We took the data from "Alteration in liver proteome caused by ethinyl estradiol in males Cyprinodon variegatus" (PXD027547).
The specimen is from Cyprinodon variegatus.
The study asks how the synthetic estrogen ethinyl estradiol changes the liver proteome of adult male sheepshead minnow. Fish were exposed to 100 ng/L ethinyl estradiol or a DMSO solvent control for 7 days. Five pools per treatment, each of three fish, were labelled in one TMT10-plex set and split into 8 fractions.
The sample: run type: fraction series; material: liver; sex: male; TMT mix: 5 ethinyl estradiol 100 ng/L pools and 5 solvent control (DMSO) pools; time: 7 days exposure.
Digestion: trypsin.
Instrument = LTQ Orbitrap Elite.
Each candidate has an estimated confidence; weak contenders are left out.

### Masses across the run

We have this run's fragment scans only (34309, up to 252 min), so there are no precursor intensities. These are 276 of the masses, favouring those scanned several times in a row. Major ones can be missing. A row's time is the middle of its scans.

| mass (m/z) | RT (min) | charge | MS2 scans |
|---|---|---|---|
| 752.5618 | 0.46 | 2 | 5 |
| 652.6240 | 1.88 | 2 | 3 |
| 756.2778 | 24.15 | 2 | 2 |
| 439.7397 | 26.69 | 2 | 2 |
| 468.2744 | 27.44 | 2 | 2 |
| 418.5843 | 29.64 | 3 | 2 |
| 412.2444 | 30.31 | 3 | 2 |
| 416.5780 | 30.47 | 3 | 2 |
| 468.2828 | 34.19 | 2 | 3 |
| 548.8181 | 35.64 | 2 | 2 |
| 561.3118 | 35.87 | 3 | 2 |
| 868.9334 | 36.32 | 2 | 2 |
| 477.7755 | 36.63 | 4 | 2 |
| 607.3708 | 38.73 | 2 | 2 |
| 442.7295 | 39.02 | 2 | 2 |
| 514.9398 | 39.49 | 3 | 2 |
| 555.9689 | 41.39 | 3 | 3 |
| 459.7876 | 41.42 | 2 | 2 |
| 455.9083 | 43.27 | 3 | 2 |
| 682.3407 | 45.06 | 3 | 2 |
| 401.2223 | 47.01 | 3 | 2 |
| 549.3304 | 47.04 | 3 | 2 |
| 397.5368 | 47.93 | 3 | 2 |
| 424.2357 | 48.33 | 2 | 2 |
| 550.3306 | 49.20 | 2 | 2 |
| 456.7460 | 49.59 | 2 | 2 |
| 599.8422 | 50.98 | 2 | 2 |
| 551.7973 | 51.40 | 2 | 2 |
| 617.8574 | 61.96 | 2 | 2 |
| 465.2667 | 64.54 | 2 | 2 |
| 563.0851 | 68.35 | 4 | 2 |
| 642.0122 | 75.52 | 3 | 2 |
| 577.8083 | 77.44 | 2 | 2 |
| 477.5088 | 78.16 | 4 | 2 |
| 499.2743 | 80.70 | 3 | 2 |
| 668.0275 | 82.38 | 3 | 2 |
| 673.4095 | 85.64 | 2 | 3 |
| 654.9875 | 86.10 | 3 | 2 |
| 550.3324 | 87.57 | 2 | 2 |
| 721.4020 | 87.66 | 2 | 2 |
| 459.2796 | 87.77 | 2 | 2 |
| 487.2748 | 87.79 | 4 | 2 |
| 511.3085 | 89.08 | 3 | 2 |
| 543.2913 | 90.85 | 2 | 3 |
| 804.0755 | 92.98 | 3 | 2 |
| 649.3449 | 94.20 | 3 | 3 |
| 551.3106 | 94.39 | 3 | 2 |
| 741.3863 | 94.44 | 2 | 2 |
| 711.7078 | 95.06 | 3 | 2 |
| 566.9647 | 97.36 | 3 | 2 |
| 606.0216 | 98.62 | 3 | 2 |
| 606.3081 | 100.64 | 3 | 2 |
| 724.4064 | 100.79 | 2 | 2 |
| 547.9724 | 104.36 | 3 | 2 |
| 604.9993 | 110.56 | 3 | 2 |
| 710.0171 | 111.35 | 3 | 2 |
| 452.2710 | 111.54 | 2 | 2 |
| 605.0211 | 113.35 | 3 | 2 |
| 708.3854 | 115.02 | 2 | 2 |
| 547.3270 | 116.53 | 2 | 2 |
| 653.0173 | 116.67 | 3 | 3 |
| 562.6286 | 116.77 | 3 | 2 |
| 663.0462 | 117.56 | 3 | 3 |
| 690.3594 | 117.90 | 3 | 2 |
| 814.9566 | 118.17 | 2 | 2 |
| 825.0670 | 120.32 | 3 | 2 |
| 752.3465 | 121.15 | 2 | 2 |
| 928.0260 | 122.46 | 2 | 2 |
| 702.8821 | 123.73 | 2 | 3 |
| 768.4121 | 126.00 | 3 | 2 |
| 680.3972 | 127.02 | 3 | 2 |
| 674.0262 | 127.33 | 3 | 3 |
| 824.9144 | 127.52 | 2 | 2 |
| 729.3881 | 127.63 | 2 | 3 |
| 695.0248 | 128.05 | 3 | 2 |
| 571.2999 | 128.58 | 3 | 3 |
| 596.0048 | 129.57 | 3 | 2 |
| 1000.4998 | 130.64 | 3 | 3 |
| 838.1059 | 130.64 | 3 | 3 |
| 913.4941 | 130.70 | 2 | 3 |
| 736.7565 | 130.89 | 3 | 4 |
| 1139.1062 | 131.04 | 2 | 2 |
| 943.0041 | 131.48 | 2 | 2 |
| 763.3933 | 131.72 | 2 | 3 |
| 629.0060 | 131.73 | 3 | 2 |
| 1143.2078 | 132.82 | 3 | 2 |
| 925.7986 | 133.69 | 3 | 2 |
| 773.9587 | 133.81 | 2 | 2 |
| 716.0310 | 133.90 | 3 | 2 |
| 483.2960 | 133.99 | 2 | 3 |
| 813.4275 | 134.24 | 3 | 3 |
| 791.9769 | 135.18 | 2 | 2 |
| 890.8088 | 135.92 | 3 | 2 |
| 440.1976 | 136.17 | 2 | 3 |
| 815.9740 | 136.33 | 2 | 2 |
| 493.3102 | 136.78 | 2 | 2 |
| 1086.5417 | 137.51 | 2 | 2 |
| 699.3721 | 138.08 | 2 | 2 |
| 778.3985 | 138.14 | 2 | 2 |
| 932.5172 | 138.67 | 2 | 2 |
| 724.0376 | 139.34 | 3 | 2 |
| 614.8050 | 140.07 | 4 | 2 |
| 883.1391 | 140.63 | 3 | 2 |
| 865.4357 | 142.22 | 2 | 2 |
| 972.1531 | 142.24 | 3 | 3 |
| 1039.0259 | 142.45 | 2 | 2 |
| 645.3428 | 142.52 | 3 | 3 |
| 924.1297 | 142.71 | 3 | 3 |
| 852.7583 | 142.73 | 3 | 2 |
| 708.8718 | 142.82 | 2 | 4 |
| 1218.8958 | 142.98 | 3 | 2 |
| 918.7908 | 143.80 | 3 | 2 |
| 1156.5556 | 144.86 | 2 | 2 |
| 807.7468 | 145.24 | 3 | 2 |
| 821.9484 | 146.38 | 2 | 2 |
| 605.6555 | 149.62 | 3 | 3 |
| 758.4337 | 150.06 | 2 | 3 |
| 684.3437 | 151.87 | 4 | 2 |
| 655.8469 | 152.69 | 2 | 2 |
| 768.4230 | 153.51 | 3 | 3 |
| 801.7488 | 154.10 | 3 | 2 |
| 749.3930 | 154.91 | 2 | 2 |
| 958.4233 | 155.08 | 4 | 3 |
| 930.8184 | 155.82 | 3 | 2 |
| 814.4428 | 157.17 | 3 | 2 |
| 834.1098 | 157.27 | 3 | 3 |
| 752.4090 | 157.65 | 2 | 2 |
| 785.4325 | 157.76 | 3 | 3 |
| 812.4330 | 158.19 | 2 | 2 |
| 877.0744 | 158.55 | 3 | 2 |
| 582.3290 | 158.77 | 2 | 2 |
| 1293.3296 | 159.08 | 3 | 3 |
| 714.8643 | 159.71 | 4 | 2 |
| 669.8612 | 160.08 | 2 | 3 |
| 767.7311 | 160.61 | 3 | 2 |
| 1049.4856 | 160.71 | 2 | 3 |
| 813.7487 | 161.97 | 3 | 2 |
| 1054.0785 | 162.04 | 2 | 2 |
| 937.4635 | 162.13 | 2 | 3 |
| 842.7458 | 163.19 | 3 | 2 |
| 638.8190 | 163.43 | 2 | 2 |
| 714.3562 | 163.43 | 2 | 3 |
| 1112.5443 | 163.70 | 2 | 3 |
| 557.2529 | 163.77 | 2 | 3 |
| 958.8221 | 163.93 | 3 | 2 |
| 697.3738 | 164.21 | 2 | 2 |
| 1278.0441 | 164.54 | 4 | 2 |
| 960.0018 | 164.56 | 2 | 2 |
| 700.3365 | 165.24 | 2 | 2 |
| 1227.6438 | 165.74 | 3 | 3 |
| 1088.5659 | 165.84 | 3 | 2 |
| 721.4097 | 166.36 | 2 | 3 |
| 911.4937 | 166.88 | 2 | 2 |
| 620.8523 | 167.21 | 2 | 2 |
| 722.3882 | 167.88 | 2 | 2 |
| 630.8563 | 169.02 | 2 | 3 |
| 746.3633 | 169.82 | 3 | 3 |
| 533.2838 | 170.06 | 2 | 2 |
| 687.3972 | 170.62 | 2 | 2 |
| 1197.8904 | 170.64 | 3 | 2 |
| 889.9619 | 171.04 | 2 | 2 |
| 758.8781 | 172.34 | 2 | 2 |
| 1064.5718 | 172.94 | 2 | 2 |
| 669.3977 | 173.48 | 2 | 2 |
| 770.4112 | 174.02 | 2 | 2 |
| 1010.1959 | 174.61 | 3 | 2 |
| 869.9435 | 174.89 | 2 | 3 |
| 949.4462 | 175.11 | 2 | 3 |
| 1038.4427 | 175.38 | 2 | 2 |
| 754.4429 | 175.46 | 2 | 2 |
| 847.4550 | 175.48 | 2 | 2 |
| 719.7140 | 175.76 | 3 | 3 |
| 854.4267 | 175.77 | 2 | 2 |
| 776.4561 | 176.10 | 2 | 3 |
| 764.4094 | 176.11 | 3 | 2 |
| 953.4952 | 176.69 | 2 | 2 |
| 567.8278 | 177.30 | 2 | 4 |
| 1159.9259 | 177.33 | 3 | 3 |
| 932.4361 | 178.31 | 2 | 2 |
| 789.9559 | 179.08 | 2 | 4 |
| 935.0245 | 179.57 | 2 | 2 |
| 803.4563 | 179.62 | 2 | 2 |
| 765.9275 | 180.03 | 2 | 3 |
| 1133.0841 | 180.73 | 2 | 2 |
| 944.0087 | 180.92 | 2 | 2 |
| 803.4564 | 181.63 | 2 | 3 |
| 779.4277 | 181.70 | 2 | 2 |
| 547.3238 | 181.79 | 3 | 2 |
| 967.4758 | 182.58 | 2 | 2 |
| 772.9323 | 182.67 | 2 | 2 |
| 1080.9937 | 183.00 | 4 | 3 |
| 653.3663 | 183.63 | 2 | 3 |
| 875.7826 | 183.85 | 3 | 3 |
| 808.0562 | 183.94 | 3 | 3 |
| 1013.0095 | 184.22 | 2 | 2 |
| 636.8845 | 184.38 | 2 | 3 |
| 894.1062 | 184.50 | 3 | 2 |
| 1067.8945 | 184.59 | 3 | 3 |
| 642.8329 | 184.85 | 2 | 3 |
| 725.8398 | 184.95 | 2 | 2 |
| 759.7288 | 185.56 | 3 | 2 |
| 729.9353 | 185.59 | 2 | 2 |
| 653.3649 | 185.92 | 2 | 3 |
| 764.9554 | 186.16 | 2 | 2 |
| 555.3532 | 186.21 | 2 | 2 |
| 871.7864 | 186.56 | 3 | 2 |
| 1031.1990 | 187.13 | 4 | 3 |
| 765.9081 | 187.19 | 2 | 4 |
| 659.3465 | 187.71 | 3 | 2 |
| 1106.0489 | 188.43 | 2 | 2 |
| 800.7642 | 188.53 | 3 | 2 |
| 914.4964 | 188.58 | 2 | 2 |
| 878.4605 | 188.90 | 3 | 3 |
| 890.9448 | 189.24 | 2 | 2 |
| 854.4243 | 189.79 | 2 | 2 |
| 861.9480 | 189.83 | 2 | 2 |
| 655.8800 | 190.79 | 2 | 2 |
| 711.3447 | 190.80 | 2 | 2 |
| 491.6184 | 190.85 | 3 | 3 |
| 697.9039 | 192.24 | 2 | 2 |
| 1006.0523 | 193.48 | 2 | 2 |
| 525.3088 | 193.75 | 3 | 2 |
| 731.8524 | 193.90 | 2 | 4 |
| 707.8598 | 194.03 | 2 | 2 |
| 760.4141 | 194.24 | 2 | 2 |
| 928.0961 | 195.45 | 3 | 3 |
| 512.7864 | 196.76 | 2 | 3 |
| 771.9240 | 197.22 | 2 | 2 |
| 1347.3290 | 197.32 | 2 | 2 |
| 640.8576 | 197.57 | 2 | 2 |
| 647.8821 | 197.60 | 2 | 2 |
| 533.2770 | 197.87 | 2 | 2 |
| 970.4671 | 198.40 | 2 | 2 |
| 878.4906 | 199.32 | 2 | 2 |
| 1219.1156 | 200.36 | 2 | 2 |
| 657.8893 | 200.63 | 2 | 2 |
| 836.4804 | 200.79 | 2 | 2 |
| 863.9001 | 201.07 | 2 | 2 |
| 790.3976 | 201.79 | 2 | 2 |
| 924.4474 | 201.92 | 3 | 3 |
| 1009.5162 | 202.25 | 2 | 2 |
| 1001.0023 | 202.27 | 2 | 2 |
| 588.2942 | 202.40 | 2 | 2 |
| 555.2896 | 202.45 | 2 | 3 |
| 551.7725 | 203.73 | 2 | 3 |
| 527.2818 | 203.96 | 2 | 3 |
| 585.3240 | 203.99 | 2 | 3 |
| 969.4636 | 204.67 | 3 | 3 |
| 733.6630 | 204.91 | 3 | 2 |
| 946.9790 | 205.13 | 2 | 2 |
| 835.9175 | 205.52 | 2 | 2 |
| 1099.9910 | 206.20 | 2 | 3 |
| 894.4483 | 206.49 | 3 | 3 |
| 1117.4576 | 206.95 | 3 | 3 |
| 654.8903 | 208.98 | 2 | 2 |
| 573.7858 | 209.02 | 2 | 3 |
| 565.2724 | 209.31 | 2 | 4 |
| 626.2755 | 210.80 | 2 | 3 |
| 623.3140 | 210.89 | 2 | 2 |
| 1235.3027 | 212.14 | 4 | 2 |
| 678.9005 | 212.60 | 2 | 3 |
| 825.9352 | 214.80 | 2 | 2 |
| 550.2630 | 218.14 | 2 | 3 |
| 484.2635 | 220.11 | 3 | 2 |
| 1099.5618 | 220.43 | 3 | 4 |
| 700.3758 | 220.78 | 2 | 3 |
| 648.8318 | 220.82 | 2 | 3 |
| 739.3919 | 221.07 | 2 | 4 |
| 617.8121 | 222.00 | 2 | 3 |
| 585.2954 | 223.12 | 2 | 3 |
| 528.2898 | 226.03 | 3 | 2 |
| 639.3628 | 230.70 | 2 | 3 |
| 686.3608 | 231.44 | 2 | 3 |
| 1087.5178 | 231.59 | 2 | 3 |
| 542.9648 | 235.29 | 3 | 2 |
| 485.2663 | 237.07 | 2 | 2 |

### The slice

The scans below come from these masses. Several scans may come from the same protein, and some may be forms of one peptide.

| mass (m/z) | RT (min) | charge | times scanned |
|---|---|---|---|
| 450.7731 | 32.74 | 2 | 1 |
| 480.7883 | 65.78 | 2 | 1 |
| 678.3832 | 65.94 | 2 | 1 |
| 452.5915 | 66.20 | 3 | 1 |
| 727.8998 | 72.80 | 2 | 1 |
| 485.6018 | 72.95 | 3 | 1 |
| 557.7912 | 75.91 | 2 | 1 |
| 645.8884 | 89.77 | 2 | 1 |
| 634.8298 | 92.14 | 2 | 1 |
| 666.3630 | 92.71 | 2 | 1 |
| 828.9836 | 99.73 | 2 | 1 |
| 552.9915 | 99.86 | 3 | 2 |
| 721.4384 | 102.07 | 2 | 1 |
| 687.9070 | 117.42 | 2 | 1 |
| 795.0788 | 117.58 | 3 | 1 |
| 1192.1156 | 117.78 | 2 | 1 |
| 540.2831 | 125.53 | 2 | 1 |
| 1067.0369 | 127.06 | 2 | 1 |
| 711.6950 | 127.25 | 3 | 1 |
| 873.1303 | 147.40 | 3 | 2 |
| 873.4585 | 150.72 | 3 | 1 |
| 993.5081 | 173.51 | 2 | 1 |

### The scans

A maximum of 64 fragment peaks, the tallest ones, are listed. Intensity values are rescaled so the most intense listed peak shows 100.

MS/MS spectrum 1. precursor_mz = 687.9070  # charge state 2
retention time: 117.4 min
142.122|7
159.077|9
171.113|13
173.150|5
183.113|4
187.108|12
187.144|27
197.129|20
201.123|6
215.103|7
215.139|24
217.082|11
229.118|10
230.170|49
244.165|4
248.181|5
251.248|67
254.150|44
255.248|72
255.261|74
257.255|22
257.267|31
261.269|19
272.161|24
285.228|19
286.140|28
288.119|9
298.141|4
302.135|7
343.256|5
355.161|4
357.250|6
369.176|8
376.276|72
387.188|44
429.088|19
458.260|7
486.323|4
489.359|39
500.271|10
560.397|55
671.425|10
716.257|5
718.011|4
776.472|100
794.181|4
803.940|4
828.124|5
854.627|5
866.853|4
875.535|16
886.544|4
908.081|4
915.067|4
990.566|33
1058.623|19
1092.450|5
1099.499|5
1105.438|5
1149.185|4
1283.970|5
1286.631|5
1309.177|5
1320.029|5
Call: ITGLDVSEALK(+229.16)
Certainty: 0.99
Peak assignments: 776.472 -> y(5), 376.276 -> y(1), 560.397 -> y(3), 230.170 -> intact tag, 387.188 -> TGLD internal, 254.150 -> b(3)-H2O, 489.359 -> y(2), 990.566 -> y(7), 286.140 -> GLD internal, 187.144 -> a(2), 272.161 -> b(3), 215.139 -> b(2), 197.129 -> b(2)-H2O, 875.535 -> y(6), 171.113 -> GL internal, 187.108 -> VS internal, 217.082 -> SE internal, 229.118 -> LD internal, 500.271 -> b(5), 671.425 -> y(4)-H2O, 159.077 -> TG internal, 288.119 -> SEA internal, 302.135 -> DVS internal, 215.103 -> DV internal, 201.123 -> LD-CO internal, 244.165 -> a(3)

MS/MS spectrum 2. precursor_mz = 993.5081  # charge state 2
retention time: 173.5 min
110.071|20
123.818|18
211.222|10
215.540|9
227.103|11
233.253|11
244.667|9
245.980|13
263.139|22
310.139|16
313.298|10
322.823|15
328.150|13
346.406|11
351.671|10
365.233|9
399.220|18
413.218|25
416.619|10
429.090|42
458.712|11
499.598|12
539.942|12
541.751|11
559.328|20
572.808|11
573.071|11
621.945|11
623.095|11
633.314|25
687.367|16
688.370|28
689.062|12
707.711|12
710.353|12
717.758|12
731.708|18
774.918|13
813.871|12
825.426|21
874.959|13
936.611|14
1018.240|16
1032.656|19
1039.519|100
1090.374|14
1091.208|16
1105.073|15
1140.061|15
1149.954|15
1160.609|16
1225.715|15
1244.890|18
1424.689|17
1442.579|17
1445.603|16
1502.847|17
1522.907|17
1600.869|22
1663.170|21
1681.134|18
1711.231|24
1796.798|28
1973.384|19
Call: (+229.16)-VTEEHVDPETMLLPF
Certainty: 0.70
Not ruled out: something else (prob. 0.30)
Peak assignments: 1039.519 -> b(7), 688.370 -> b(4), 633.314 -> b(9)^2+, 263.139 -> y(2), 825.426 -> b(5), 559.328 -> b(3), 110.071 -> imm. H, 310.139 -> PET-H2O internal, 328.150 -> PET internal

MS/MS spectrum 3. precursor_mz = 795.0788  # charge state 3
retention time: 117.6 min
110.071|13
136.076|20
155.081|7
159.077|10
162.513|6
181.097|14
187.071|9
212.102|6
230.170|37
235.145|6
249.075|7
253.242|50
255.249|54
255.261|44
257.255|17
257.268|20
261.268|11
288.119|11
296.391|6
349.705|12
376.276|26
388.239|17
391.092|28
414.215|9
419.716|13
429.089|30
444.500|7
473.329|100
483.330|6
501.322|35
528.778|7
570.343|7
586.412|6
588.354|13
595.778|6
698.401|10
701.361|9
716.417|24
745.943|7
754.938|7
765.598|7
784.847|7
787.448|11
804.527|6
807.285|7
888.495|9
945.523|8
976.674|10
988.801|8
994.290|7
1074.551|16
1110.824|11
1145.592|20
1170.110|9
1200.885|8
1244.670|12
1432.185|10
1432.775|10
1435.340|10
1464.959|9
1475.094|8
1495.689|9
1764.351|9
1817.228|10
Call: (+229.16)-SAISQATGEAVYC(+57.02)DDIPK(+229.16)
Certainty: 0.99
Peak assignments: 473.329 -> y(2), 230.170 -> intact tag, 501.322 -> b(3), 391.092 -> C(+57.02)DD internal, 376.276 -> y(1), 716.417 -> b(5), 136.076 -> imm. Y, 1145.592 -> b(10), 388.239 -> b(2), 1074.551 -> b(9), 588.354 -> b(4), 1244.670 -> b(11), 288.119 -> TGE internal, 787.448 -> b(6), 698.401 -> b(5)-H2O, 888.495 -> b(7), 945.523 -> b(8), 570.343 -> b(4)-H2O, 586.412 -> y(3)

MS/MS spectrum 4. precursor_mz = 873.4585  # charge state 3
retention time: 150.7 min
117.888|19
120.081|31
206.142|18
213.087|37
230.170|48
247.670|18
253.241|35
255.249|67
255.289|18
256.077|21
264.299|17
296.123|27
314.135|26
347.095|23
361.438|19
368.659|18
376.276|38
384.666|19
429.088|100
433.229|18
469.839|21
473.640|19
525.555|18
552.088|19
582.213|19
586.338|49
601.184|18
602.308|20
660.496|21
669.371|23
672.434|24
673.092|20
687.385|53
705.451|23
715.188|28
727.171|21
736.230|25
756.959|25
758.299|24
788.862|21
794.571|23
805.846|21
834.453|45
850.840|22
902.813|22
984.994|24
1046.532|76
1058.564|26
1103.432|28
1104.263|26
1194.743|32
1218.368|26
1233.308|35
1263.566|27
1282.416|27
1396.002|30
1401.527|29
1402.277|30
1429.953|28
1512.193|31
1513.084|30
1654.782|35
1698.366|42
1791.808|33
Call: (+229.16)-LQDTFPDVPSEIQEEN(+0.98)GIK(+229.16)
Certainty: 0.55
Not ruled out: something else (prob. 0.45)
Peak assignments: 1046.532 -> b(7), 687.385 -> b(4), 586.338 -> b(3), 230.170 -> intact tag, 834.453 -> b(5), 376.276 -> y(1), 120.081 -> imm. F, 669.371 -> b(4)-H2O

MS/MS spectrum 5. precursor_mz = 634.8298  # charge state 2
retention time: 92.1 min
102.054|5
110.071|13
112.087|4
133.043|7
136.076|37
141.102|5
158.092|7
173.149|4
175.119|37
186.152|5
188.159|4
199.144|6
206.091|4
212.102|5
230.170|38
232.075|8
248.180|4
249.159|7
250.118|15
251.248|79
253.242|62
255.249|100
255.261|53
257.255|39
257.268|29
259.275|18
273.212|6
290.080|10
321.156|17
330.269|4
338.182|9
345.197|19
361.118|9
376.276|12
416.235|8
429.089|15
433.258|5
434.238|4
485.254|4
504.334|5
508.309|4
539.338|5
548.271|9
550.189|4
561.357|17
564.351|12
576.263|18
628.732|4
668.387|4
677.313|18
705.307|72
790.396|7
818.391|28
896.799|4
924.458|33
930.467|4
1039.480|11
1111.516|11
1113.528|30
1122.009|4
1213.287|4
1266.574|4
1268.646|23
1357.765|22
Call: (+229.16)-DAC(+57.02)EILYR
Certainty: 0.99
Peak assignments: 705.307 -> b(4), 230.170 -> intact tag, 136.076 -> imm. Y, 175.119 -> y(1), 924.458 -> y(7), 818.391 -> b(5), 1268.646 -> precursor, 345.197 -> b(1), 576.263 -> b(3), 677.313 -> a(4), 321.156 -> y(2)-NH3, 564.351 -> y(4), 548.271 -> a(3), 338.182 -> y(2), 361.118 -> AC(+57.02)E internal, 416.235 -> b(2), 133.043 -> imm. C(cam), 790.396 -> a(5), 158.092 -> y(1)-NH3, 102.054 -> imm. E, 433.258 -> y(3)-H2O, 434.238 -> y(3)-NH3, 112.087 -> imm. R-NH3

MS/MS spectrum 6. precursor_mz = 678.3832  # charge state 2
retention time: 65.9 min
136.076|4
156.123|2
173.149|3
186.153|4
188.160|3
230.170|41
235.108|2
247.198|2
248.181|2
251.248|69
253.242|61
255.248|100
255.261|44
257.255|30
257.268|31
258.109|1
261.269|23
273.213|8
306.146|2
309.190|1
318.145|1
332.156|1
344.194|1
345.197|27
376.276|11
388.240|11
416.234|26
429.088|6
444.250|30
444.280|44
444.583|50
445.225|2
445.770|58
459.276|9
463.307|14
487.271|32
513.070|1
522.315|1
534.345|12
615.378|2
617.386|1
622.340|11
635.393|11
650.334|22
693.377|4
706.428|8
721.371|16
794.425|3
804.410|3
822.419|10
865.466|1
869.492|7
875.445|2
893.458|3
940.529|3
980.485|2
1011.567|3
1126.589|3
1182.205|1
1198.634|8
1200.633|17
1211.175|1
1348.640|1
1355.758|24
Call: (+229.16)-DAAYATASK(+229.16)
Certainty: 0.99
Peak assignments: 230.170 -> intact tag, 487.271 -> b(3), 345.197 -> b(1), 416.234 -> b(2), 1355.758 -> precursor, 650.334 -> b(4), 721.371 -> b(5), 463.307 -> y(2), 534.345 -> y(3), 388.240 -> a(2), 376.276 -> y(1), 635.393 -> y(4), 622.340 -> a(4), 822.419 -> b(6), 459.276 -> a(3), 706.428 -> y(5), 869.492 -> y(6), 693.377 -> a(5), 136.076 -> imm. Y, 940.529 -> y(7), 1011.567 -> y(8), 804.410 -> b(6)-H2O, 794.425 -> a(6), 893.458 -> b(7), 980.485 -> b(8), 875.445 -> b(7)-H2O, 306.146 -> AAY internal, 617.386 -> y(4)-H2O, 865.466 -> a(7)

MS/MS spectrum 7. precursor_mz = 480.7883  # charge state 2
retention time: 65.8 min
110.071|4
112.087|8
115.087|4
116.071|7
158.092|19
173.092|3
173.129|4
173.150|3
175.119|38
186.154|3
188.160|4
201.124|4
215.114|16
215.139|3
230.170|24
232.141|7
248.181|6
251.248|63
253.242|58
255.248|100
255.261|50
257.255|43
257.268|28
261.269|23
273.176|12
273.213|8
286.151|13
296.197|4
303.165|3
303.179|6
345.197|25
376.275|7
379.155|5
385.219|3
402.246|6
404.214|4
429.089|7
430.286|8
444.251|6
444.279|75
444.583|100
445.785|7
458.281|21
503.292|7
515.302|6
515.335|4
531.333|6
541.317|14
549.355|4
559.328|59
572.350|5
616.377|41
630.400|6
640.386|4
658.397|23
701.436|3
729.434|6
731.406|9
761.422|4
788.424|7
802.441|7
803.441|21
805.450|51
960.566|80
Call: (+229.16)-DLTVAGR
Certainty: 0.95
Peak assignments: 960.566 -> precursor, 559.328 -> b(3), 616.377 -> y(6), 175.119 -> y(1), 345.197 -> b(1), 230.170 -> intact tag, 658.397 -> b(4), 458.281 -> b(2), 158.092 -> y(1)-NH3, 215.114 -> y(2)-NH3, 541.317 -> b(3)-H2O, 286.151 -> y(3)-NH3, 112.087 -> imm. R-NH3, 430.286 -> a(2), 503.292 -> y(5), 232.141 -> y(2), 630.400 -> a(4), 729.434 -> b(5), 531.333 -> a(3), 303.179 -> y(3), 402.246 -> y(4), 640.386 -> b(4)-H2O, 385.219 -> y(4)-NH3, 701.436 -> a(5)

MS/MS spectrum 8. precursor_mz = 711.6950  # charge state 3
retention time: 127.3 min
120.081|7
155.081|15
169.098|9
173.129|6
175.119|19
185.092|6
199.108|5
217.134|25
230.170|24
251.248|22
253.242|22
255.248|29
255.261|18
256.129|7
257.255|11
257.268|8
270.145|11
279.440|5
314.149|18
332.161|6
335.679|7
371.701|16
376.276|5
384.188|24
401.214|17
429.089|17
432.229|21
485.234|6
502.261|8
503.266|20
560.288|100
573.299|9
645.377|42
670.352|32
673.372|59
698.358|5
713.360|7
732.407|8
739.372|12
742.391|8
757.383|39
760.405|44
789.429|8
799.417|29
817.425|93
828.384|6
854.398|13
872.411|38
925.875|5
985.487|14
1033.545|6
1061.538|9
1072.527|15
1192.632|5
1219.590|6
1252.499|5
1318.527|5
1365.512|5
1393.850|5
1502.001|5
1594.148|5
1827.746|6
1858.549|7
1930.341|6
Call: (+229.16)-SDAGLSGPFSLDSPATPER
Certainty: 0.99
Peak assignments: 560.288 -> b(4), 817.425 -> b(7), 673.372 -> b(5), 760.405 -> b(6), 645.377 -> a(5), 757.383 -> y(7), 872.411 -> y(8), 670.352 -> y(6), 799.417 -> b(7)-H2O, 230.170 -> intact tag, 384.188 -> y(3)-NH3, 432.229 -> b(2), 503.266 -> b(3), 175.119 -> y(1), 314.149 -> PFS-H2O internal, 401.214 -> y(3), 155.081 -> GP internal, 1072.527 -> y(10), 985.487 -> y(9), 854.398 -> y(8)-H2O, 739.372 -> y(7)-H2O, 270.145 -> PAT internal, 169.098 -> PA internal, 573.299 -> y(5), 1061.538 -> b(9), 742.391 -> b(6)-H2O, 732.407 -> a(6), 789.429 -> a(7), 502.261 -> y(4), 120.081 -> imm. F, 335.679 -> y(6)^2+, 256.129 -> SPA internal, 1033.545 -> a(9), 485.234 -> y(4)-NH3, 185.092 -> SP internal, 1219.590 -> y(11), 332.161 -> PFS internal, 199.108 -> TP internal

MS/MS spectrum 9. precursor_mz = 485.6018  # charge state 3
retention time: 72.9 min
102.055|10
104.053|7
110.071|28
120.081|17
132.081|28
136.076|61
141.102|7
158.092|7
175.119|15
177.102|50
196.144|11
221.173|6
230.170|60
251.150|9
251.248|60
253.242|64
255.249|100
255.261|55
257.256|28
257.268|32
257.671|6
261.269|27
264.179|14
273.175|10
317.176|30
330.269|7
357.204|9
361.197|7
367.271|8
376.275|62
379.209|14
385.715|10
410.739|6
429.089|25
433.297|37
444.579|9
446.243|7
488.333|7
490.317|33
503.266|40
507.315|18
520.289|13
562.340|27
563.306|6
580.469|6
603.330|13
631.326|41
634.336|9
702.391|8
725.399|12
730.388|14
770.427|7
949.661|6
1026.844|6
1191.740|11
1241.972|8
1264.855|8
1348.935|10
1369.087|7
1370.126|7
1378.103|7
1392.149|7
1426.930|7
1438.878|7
Call: (+229.16)-SADQVYEGK(+229.16)
Certainty: 0.99
Peak assignments: 376.275 -> y(1), 136.076 -> imm. Y, 230.170 -> intact tag, 631.326 -> b(4), 503.266 -> b(3), 433.297 -> y(2), 562.340 -> y(3), 730.388 -> b(5), 603.330 -> a(4), 725.399 -> y(4), 102.055 -> imm. E

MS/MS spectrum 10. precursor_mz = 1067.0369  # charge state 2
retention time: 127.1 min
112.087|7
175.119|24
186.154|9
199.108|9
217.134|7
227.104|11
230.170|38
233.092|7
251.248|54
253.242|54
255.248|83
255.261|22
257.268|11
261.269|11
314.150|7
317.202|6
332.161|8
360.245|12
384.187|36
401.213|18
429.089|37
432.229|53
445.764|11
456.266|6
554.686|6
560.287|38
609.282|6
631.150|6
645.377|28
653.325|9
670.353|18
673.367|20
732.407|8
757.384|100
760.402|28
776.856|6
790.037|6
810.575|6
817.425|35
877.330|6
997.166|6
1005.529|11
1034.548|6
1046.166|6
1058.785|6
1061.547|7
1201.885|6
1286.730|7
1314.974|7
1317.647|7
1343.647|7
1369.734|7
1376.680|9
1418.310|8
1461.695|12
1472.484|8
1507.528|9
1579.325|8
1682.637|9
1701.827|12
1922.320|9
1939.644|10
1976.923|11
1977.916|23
The same neutral mass as scan 8, in a different charge state and at about the same time. The peaks in common include that scan's b(5), b(6), b(7), b(9), y(1), y(3), y(6) and y(7).
Call: (+229.16)-SDAGLSGPFSLDSPATPER
Certainty: 0.99
Peak assignments: 757.384 -> y(7), 432.229 -> b(2), 230.170 -> intact tag, 560.287 -> b(4), 384.187 -> y(3)-NH3, 817.425 -> b(7), 645.377 -> a(5), 760.402 -> b(6), 175.119 -> y(1), 673.367 -> b(5), 401.213 -> y(3), 670.353 -> y(6), 1701.827 -> y(17), 653.325 -> y(6)-NH3, 1376.680 -> b(12), 732.407 -> a(6), 332.161 -> PFS internal, 314.150 -> PFS-H2O internal, 1061.547 -> b(9), 112.087 -> imm. R-NH3, 317.202 -> b(1)

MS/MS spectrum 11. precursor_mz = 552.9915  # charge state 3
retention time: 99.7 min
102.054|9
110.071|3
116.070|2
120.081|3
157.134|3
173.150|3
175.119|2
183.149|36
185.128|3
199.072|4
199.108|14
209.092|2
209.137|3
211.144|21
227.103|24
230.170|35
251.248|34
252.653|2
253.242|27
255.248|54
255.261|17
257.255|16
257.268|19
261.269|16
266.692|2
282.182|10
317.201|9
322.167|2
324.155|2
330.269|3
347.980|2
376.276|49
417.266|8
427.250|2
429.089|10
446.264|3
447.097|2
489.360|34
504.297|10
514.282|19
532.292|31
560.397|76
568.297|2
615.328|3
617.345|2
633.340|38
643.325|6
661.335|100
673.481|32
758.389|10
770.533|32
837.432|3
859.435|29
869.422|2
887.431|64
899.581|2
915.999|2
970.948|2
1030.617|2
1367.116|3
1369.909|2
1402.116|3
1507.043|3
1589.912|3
Call: (+229.16)-SQSEPEPLALK(+229.16)
Certainty: 0.99
Peak assignments: 661.335 -> b(4), 560.397 -> y(3), 887.431 -> b(6), 376.276 -> y(1), 633.340 -> a(4), 183.149 -> PL-CO internal, 230.170 -> intact tag, 489.360 -> y(2), 770.533 -> y(5), 673.481 -> y(4), 532.292 -> b(3), 859.435 -> a(6), 227.103 -> EP internal, 211.144 -> PL internal, 514.282 -> b(3)-H2O, 199.108 -> EP-CO internal, 282.182 -> PLA internal, 504.297 -> a(3), 758.389 -> b(5), 102.054 -> imm. E, 317.201 -> b(1), 417.266 -> a(2), 643.325 -> b(4)-H2O, 157.134 -> LA-CO internal, 185.128 -> LA internal, 869.422 -> b(6)-H2O, 324.155 -> PEP internal, 209.092 -> EP-H2O internal, 427.250 -> b(2)-H2O, 899.581 -> y(6)

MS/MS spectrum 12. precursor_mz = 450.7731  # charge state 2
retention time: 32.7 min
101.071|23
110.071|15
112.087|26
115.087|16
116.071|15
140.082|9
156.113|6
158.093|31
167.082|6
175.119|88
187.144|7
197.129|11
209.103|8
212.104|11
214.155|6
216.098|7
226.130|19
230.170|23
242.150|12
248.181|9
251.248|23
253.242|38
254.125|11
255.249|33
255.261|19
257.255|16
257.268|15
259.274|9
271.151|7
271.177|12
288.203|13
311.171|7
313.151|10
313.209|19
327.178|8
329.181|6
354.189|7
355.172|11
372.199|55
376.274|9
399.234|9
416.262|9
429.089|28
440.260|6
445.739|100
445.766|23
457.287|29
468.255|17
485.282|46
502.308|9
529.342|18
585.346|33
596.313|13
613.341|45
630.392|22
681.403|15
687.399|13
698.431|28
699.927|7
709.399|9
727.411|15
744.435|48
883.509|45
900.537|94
Call: RNTLQLR
Certainty: 0.99
Peak assignments: 900.537 -> precursor, 175.119 -> y(1), 372.199 -> b(3), 744.435 -> y(6), 485.282 -> b(4), 613.341 -> b(5), 585.346 -> a(5), 158.093 -> y(1)-NH3, 457.287 -> a(4), 112.087 -> imm. R-NH3, 101.071 -> imm. Q, 630.392 -> y(5), 529.342 -> y(4), 468.255 -> b(4)-NH3, 727.411 -> y(6)-NH3, 596.313 -> b(5)-NH3, 288.203 -> y(2), 271.177 -> y(2)-NH3, 254.125 -> b(2)-NH3, 355.172 -> b(3)-NH3, 709.399 -> b(6)-NH3, 399.234 -> y(3)-NH3, 416.262 -> y(3), 311.171 -> NTL-H2O internal, 354.189 -> b(3)-H2O, 271.151 -> b(2), 329.181 -> NTL internal

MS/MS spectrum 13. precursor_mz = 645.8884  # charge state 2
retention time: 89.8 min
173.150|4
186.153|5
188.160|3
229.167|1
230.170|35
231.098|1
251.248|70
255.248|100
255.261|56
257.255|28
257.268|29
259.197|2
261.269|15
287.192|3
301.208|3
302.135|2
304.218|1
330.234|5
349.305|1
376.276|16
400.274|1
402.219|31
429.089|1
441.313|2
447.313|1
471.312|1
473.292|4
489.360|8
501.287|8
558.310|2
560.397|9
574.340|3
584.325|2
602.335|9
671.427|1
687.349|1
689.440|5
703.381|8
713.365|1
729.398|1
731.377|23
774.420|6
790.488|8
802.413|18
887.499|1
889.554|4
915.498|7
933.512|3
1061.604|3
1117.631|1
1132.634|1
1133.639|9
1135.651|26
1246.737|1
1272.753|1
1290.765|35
Call: (+229.16)-GDVTEALK(+229.16)
Certainty: 0.99
Peak assignments: 230.170 -> intact tag, 1290.765 -> precursor, 402.219 -> b(2), 731.377 -> b(5), 802.413 -> b(6), 376.276 -> y(1), 602.335 -> b(4), 560.397 -> y(3), 501.287 -> b(3), 489.360 -> y(2), 790.488 -> y(5), 703.381 -> a(5), 915.498 -> b(7), 774.420 -> a(6), 689.440 -> y(4), 889.554 -> y(6), 473.292 -> a(3), 287.192 -> b(1), 574.340 -> a(4), 584.325 -> b(4)-H2O, 302.135 -> TEA internal, 259.197 -> a(1), 887.499 -> a(7), 713.365 -> b(5)-H2O, 671.427 -> y(4)-H2O

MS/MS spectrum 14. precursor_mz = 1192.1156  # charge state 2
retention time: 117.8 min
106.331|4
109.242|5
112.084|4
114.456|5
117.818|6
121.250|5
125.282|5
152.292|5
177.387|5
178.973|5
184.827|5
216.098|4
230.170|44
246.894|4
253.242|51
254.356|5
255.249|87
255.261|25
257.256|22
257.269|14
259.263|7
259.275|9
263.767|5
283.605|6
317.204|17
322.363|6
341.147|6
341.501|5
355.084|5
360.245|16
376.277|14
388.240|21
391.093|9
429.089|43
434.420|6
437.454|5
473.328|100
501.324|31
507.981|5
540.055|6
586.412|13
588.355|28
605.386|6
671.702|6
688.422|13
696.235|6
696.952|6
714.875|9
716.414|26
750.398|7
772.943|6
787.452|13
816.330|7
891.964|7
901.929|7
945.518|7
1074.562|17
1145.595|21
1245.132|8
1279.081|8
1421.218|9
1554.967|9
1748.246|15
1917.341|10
The same neutral mass as scan 3, in a different charge state and at about the same time. Recurring here: scan 3's b(5), b(6), b(8), b(9), b(10), y(1), y(2) and y(3).
Call: (+229.16)-SAISQATGEAVYC(+57.02)DDIPK(+229.16)
Certainty: 0.99
Peak assignments: 473.328 -> y(2), 230.170 -> intact tag, 501.324 -> b(3), 588.355 -> b(4), 716.414 -> b(5), 388.240 -> b(2), 1145.595 -> b(10), 1074.562 -> b(9), 317.204 -> b(1), 360.245 -> a(2), 376.277 -> y(1), 586.412 -> y(3), 787.452 -> b(6), 688.422 -> a(5), 391.093 -> C(+57.02)DD internal, 945.518 -> b(8)

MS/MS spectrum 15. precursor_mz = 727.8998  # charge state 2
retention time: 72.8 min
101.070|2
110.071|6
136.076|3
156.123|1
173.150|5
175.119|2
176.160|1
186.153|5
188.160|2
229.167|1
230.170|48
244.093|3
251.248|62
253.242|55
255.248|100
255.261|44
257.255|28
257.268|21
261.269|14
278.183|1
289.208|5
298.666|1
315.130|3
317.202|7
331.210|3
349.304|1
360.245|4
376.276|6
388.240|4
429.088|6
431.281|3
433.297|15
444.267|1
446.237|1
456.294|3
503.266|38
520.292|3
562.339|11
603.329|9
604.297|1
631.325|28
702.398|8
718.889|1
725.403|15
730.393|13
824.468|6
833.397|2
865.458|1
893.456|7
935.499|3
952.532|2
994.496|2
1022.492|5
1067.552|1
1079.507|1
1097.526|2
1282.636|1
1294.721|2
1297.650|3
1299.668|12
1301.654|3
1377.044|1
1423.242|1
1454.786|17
Same neutral mass as scan 9, in a different charge state and at about the same time. The peaks in common include scan 9's b(3), b(4), b(5), y(1), y(2), y(3) and y(4).
Call: (+229.16)-SADQVYEGK(+229.16)
Certainty: 0.99
Peak assignments: 230.170 -> intact tag, 503.266 -> b(3), 631.325 -> b(4), 1454.786 -> precursor, 433.297 -> y(2), 725.403 -> y(4), 730.393 -> b(5), 562.339 -> y(3), 603.329 -> a(4), 702.398 -> a(5), 317.202 -> b(1), 893.456 -> b(6), 824.468 -> y(5), 376.276 -> y(1), 289.208 -> a(1), 1022.492 -> b(7), 360.245 -> a(2), 388.240 -> b(2), 315.130 -> ADQ internal, 136.076 -> imm. Y, 935.499 -> y(6)-NH3, 952.532 -> y(6), 101.070 -> imm. Q, 718.889 -> precursor-H2O^2+, 1067.552 -> y(7), 865.458 -> a(6)

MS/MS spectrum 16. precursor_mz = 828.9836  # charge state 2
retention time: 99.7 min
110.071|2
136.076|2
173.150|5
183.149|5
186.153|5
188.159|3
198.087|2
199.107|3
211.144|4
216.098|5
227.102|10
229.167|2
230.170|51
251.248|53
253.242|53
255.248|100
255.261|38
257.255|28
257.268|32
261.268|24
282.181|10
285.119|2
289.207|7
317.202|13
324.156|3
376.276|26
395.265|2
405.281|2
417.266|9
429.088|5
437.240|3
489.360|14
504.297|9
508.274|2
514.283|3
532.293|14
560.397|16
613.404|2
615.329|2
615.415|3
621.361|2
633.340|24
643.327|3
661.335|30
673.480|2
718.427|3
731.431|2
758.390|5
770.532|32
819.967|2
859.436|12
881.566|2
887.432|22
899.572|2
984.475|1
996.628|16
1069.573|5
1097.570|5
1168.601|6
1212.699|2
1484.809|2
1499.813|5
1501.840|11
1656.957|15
The same neutral mass as scan 11, in a different charge state and at about the same time. Recurring here: that scan's b(5), b(6), y(1), y(2), y(3), y(4), y(5) and y(6).
Call: (+229.16)-SQSEPEPLALK(+229.16)
Certainty: 0.99
Peak assignments: 230.170 -> intact tag, 770.532 -> y(5), 661.335 -> b(4), 376.276 -> y(1), 633.340 -> a(4), 887.432 -> b(6), 996.628 -> y(7), 560.397 -> y(3), 1656.957 -> precursor, 532.293 -> b(3), 489.360 -> y(2), 317.202 -> b(1), 859.436 -> a(6), 282.181 -> PLA internal, 417.266 -> a(2), 504.297 -> a(3), 289.207 -> a(1), 1168.601 -> b(9), 758.390 -> b(5), 1097.570 -> b(8), 1069.573 -> a(8), 643.327 -> b(4)-H2O, 437.240 -> PEPL internal, 514.283 -> b(3)-H2O, 324.156 -> PEP internal, 673.480 -> y(4), 508.274 -> PEPLA internal, 395.265 -> PLAL internal, 899.572 -> y(6), 1212.699 -> y(9), 621.361 -> PEPLAL internal, 881.566 -> y(6)-H2O, 984.475 -> b(7)

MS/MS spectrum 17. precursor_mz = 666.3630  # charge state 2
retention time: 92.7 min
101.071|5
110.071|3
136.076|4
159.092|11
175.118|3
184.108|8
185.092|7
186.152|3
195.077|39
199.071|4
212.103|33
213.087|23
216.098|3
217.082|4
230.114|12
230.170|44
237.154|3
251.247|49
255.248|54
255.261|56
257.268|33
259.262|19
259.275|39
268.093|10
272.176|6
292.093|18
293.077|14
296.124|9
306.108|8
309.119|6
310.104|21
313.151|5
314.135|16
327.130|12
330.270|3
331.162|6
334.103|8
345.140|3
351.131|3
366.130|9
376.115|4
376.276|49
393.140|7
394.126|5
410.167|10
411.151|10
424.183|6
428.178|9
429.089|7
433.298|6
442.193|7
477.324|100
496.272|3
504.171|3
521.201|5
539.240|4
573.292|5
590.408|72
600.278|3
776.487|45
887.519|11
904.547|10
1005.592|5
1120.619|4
Call: NPDTQWITK(+229.16)
Certainty: 0.99
Peak assignments: 477.324 -> y(2), 590.408 -> y(3), 376.276 -> y(1), 776.487 -> y(4), 230.170 -> intact tag, 195.077 -> b(2)-NH3, 212.103 -> b(2), 213.087 -> PD internal, 310.104 -> b(3)-NH3, 314.135 -> PDT internal, 327.130 -> b(3), 230.114 -> TQ internal, 887.519 -> y(5)-NH3, 159.092 -> imm. W, 410.167 -> b(4)-H2O, 411.151 -> b(4)-NH3, 904.547 -> y(5), 428.178 -> b(4), 296.124 -> PDT-H2O internal, 184.108 -> a(2), 442.193 -> PDTQ internal, 185.092 -> PD-CO internal, 309.119 -> b(3)-H2O, 1005.592 -> y(6), 101.071 -> imm. Q, 199.071 -> DT-H2O internal, 217.082 -> DT internal, 1120.619 -> y(7), 345.140 -> DTQ internal

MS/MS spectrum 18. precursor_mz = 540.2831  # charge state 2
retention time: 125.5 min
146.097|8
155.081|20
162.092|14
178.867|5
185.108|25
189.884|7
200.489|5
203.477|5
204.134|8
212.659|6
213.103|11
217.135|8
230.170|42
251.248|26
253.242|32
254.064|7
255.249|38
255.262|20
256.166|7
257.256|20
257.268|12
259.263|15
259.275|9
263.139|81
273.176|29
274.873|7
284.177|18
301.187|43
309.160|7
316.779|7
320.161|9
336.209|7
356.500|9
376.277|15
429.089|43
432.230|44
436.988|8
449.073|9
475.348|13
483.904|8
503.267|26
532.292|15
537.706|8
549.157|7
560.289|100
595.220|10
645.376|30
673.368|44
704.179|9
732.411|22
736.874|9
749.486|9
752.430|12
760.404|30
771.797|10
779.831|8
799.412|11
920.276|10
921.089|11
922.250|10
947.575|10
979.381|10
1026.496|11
Against scan 10, this peptide measures about 1053.51 Da lighter. Shared peaks include that scan's b(2), b(4), b(5) and b(6).
Call: (+229.16)-SDAGLSGPF
Certainty: 0.99
Peak assignments: 560.289 -> b(4), 263.139 -> y(2), 432.230 -> b(2), 673.368 -> b(5), 230.170 -> intact tag, 645.376 -> a(5), 760.404 -> b(6), 503.267 -> b(3), 732.411 -> a(6), 532.292 -> a(4), 799.412 -> b(7)-H2O, 320.161 -> y(3)

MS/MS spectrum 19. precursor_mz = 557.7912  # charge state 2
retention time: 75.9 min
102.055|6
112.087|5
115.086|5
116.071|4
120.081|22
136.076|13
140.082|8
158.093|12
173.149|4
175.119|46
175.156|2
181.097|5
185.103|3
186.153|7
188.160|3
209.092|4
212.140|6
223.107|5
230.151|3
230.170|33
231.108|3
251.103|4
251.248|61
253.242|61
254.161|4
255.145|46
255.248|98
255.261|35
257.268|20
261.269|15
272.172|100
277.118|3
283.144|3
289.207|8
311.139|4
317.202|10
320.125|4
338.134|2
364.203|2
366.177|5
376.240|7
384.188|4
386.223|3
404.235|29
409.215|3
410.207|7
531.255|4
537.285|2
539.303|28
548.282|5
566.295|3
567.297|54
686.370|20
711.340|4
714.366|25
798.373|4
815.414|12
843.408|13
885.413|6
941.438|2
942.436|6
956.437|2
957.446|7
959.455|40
Call: (+229.16)-SSYFEPR
Certainty: 0.99
Peak assignments: 272.172 -> y(2), 567.297 -> b(3), 175.119 -> y(1), 255.145 -> y(2)-NH3, 230.170 -> intact tag, 404.235 -> b(2), 539.303 -> a(3), 714.366 -> b(4), 120.081 -> imm. F, 686.370 -> a(4), 843.408 -> b(5), 136.076 -> imm. Y, 815.414 -> a(5), 158.093 -> y(1)-NH3, 317.202 -> b(1), 289.207 -> a(1), 376.240 -> a(2), 102.055 -> imm. E, 112.087 -> imm. R-NH3, 548.282 -> y(4), 223.107 -> SY-CO internal, 251.103 -> SY internal, 798.373 -> y(6), 531.255 -> y(4)-NH3, 384.188 -> y(3)-NH3, 254.161 -> y(2)-H2O, 311.139 -> YF internal, 711.340 -> y(5), 277.118 -> FE internal, 386.223 -> b(2)-H2O, 283.144 -> YF-CO internal

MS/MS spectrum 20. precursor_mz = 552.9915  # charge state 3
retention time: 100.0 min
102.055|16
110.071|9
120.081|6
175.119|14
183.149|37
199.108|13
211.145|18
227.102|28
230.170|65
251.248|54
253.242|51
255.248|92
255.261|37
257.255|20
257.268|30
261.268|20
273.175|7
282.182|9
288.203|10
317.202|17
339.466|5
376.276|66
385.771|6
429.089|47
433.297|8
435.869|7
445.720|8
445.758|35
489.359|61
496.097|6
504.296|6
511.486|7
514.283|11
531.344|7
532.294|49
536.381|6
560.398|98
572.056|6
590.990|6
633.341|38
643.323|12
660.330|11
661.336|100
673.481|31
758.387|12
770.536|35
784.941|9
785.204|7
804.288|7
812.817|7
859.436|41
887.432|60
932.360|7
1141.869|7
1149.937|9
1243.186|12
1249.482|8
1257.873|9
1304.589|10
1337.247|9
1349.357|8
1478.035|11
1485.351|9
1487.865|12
The same precursor as scan 11 and at about the same time. Recurring here: scan 11's b(4), b(5), b(6), y(1), y(2), y(3), y(4) and y(5).
Call: (+229.16)-SQSEPEPLALK(+229.16)
Certainty: 0.99
Peak assignments: 661.336 -> b(4), 560.398 -> y(3), 376.276 -> y(1), 230.170 -> intact tag, 489.359 -> y(2), 887.432 -> b(6), 532.294 -> b(3), 859.436 -> a(6), 633.341 -> a(4), 770.536 -> y(5), 673.481 -> y(4), 317.202 -> b(1), 102.055 -> imm. E, 643.323 -> b(4)-H2O, 758.387 -> b(5), 514.283 -> b(3)-H2O, 282.182 -> PLA internal, 504.296 -> a(3), 385.771 -> y(5)^2+

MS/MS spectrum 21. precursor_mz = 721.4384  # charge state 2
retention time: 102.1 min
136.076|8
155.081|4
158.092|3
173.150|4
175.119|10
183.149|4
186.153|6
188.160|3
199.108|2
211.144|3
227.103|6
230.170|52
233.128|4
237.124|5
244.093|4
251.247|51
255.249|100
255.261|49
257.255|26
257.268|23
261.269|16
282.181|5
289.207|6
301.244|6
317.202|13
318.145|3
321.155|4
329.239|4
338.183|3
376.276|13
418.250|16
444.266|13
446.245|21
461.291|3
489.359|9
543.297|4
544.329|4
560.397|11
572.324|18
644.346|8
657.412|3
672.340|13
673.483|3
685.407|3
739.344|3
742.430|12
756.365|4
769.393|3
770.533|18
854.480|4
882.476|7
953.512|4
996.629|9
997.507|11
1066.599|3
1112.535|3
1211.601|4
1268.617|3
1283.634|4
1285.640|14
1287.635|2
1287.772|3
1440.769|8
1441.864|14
Compared with scan 16, this peptide measures about 215.09 Da lighter. Shared peaks include that scan's b(1), y(1), y(2), y(3), y(4), y(5) and y(7). Shifted by that mass: that scan's b(4) to 446.245 (b(2) here), b(5) to 543.297 (b(3) here), b(6) to 672.340 (b(4) here), b(7) to 769.393 (b(5) here), b(8) to 882.476 (b(6) here).
Call: (+229.16)-SEPEPLALK(+229.16)
Certainty: 0.99
Peak assignments: 230.170 -> intact tag, 446.245 -> b(2), 770.533 -> y(5), 418.250 -> a(2), 1441.864 -> precursor, 376.276 -> y(1), 672.340 -> b(4), 317.202 -> b(1), 560.397 -> y(3), 489.359 -> y(2), 996.629 -> y(7), 644.346 -> a(4), 882.476 -> b(6), 289.207 -> a(1), 282.181 -> PLA internal, 854.480 -> a(6), 953.512 -> b(7), 543.297 -> b(3), 1066.599 -> b(8), 673.483 -> y(4), 769.393 -> b(5)

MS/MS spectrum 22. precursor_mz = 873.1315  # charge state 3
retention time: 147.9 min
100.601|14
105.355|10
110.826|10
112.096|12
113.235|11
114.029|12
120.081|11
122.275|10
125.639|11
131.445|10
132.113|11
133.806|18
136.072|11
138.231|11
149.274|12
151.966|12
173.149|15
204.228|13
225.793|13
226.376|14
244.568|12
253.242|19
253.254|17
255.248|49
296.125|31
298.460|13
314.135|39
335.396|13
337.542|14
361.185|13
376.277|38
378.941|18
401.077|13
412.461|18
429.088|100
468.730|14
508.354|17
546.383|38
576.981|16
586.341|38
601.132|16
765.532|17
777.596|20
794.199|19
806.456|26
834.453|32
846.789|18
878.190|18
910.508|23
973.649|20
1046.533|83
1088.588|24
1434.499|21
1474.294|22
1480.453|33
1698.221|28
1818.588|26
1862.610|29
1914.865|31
Call: (+229.16)-LQDTFPDVPSEIQEENGIK(+229.16)
Certainty: 0.70
Not ruled out: something else (prob. 0.30)
Peak assignments: 1046.533 -> b(7), 376.277 -> y(1), 546.383 -> y(3), 586.341 -> b(3), 834.453 -> b(5), 120.081 -> imm. F

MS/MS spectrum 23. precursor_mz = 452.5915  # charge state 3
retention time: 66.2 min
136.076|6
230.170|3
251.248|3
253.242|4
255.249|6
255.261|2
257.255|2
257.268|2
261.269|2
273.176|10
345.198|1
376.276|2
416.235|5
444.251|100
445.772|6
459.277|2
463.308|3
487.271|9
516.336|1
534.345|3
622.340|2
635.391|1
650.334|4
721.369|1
Same neutral mass as scan 6, in a different charge state and at about the same time. Recurring here: that scan's b(2), b(3), b(4), b(5), y(1), y(2), y(3) and y(4).
Call: (+229.16)-DAAYATASK(+229.16)
Certainty: 0.99
Peak assignments: 487.271 -> b(3), 136.076 -> imm. Y, 416.235 -> b(2), 650.334 -> b(4), 463.308 -> y(2), 230.170 -> intact tag, 534.345 -> y(3), 376.276 -> y(1), 459.277 -> a(3), 622.340 -> a(4), 635.391 -> y(4), 345.198 -> b(1), 516.336 -> y(3)-H2O, 721.369 -> b(5)

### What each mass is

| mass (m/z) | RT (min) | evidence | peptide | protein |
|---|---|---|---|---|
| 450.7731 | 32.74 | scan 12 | RNTLQLR | Ribosomal protein L15 (A0A3Q2CWI5) |
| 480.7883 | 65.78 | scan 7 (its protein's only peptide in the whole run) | (+229.16)-DLTVAGR | Aspartyl aminopeptidase (A0A3Q2CGC0) (rests on one peptide) |
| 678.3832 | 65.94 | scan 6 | (+229.16)-DAAYATASK(+229.16) | Enoyl-CoA hydratase domain-containing protein 3, mitochondrial (A0A3Q2DQE2) |
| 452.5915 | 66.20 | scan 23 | (+229.16)-DAAYATASK(+229.16) | Enoyl-CoA hydratase domain-containing protein 3, mitochondrial (A0A3Q2DQE2) |
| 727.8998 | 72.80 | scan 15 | (+229.16)-SADQVYEGK(+229.16) | Aldehyde oxidase 6 (A0A3Q2DJQ9) |
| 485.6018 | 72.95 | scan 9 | (+229.16)-SADQVYEGK(+229.16) | Aldehyde oxidase 6 (A0A3Q2DJQ9) |
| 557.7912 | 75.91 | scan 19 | (+229.16)-SSYFEPR | Aldehyde oxidase 6 (A0A3Q2DJQ9) |
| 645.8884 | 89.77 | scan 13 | (+229.16)-GDVTEALK(+229.16) | Aldehyde oxidase 6 (A0A3Q2DJQ9) |
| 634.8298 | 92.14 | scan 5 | (+229.16)-DAC(+57.02)EILYR | Aldehyde oxidase 6 (A0A3Q2DJQ9) |
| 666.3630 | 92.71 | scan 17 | NPDTQWITK(+229.16) | Ribosomal protein L15 (A0A3Q2CWI5) |
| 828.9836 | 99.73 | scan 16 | (+229.16)-SQSEPEPLALK(+229.16) | Enoyl-CoA hydratase domain-containing protein 3, mitochondrial (A0A3Q2DQE2) |
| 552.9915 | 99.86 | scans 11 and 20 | (+229.16)-SQSEPEPLALK(+229.16) | Enoyl-CoA hydratase domain-containing protein 3, mitochondrial (A0A3Q2DQE2) |
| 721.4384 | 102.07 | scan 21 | (+229.16)-SEPEPLALK(+229.16) | Enoyl-CoA hydratase domain-containing protein 3, mitochondrial (A0A3Q2DQE2) |
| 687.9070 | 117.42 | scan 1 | ITGLDVSEALK(+229.16) | Aldehyde oxidase 6 (A0A3Q2DJQ9) |
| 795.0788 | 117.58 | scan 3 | (+229.16)-SAISQATGEAVYC(+57.02)DDIPK(+229.16) | Aldehyde oxidase 6 (A0A3Q2DJQ9) |
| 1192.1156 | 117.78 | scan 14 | (+229.16)-SAISQATGEAVYC(+57.02)DDIPK(+229.16) | Aldehyde oxidase 6 (A0A3Q2DJQ9) |
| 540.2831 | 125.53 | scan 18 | (+229.16)-SDAGLSGPF | Aldehyde oxidase 6 (A0A3Q2DJQ9) |
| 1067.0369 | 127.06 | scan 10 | (+229.16)-SDAGLSGPFSLDSPATPER | Aldehyde oxidase 6 (A0A3Q2DJQ9) |
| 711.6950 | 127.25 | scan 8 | (+229.16)-SDAGLSGPFSLDSPATPER | Aldehyde oxidase 6 (A0A3Q2DJQ9) |
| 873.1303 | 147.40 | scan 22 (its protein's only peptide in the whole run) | (+229.16)-LQDTFPDVPSEIQEENGIK(+229.16) (uncertain) | dihydrofolate reductase (A0A3Q2EAA7), if the peptide is right (rests on one peptide) |
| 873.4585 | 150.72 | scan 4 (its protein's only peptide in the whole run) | (+229.16)-LQDTFPDVPSEIQEEN(+0.98)GIK(+229.16) (uncertain) | dihydrofolate reductase (A0A3Q2EAA7), if the peptide is right (rests on one peptide) |
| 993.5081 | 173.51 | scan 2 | (+229.16)-VTEEHVDPETMLLPF (uncertain) | Aldehyde oxidase 6 (A0A3Q2DJQ9), if the peptide is right |

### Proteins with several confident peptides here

- Scans 1, 3, 5, 8, 9, 10, 13, 14, 15, 18 and 19: 8 peptides of Aldehyde oxidase 6 (A0A3Q2DJQ9). These scans cover residues 582-599, 618-628, 708-714, 720-736, 1095-1102 and 1286-1304 of its 1332 residues. Scan 2 may belong here too.
- Scans 6, 11, 16, 20, 21 and 23: 3 peptides of Enoyl-CoA hydratase domain-containing protein 3, mitochondrial (A0A3Q2DQE2). These scans cover residues 28-38 and 252-260 of its 295 residues.
- Scans 12 and 17: 2 peptides of Ribosomal protein L15 (A0A3Q2CWI5). These scans cover residues 145-153 and 195-201 of its 204 residues.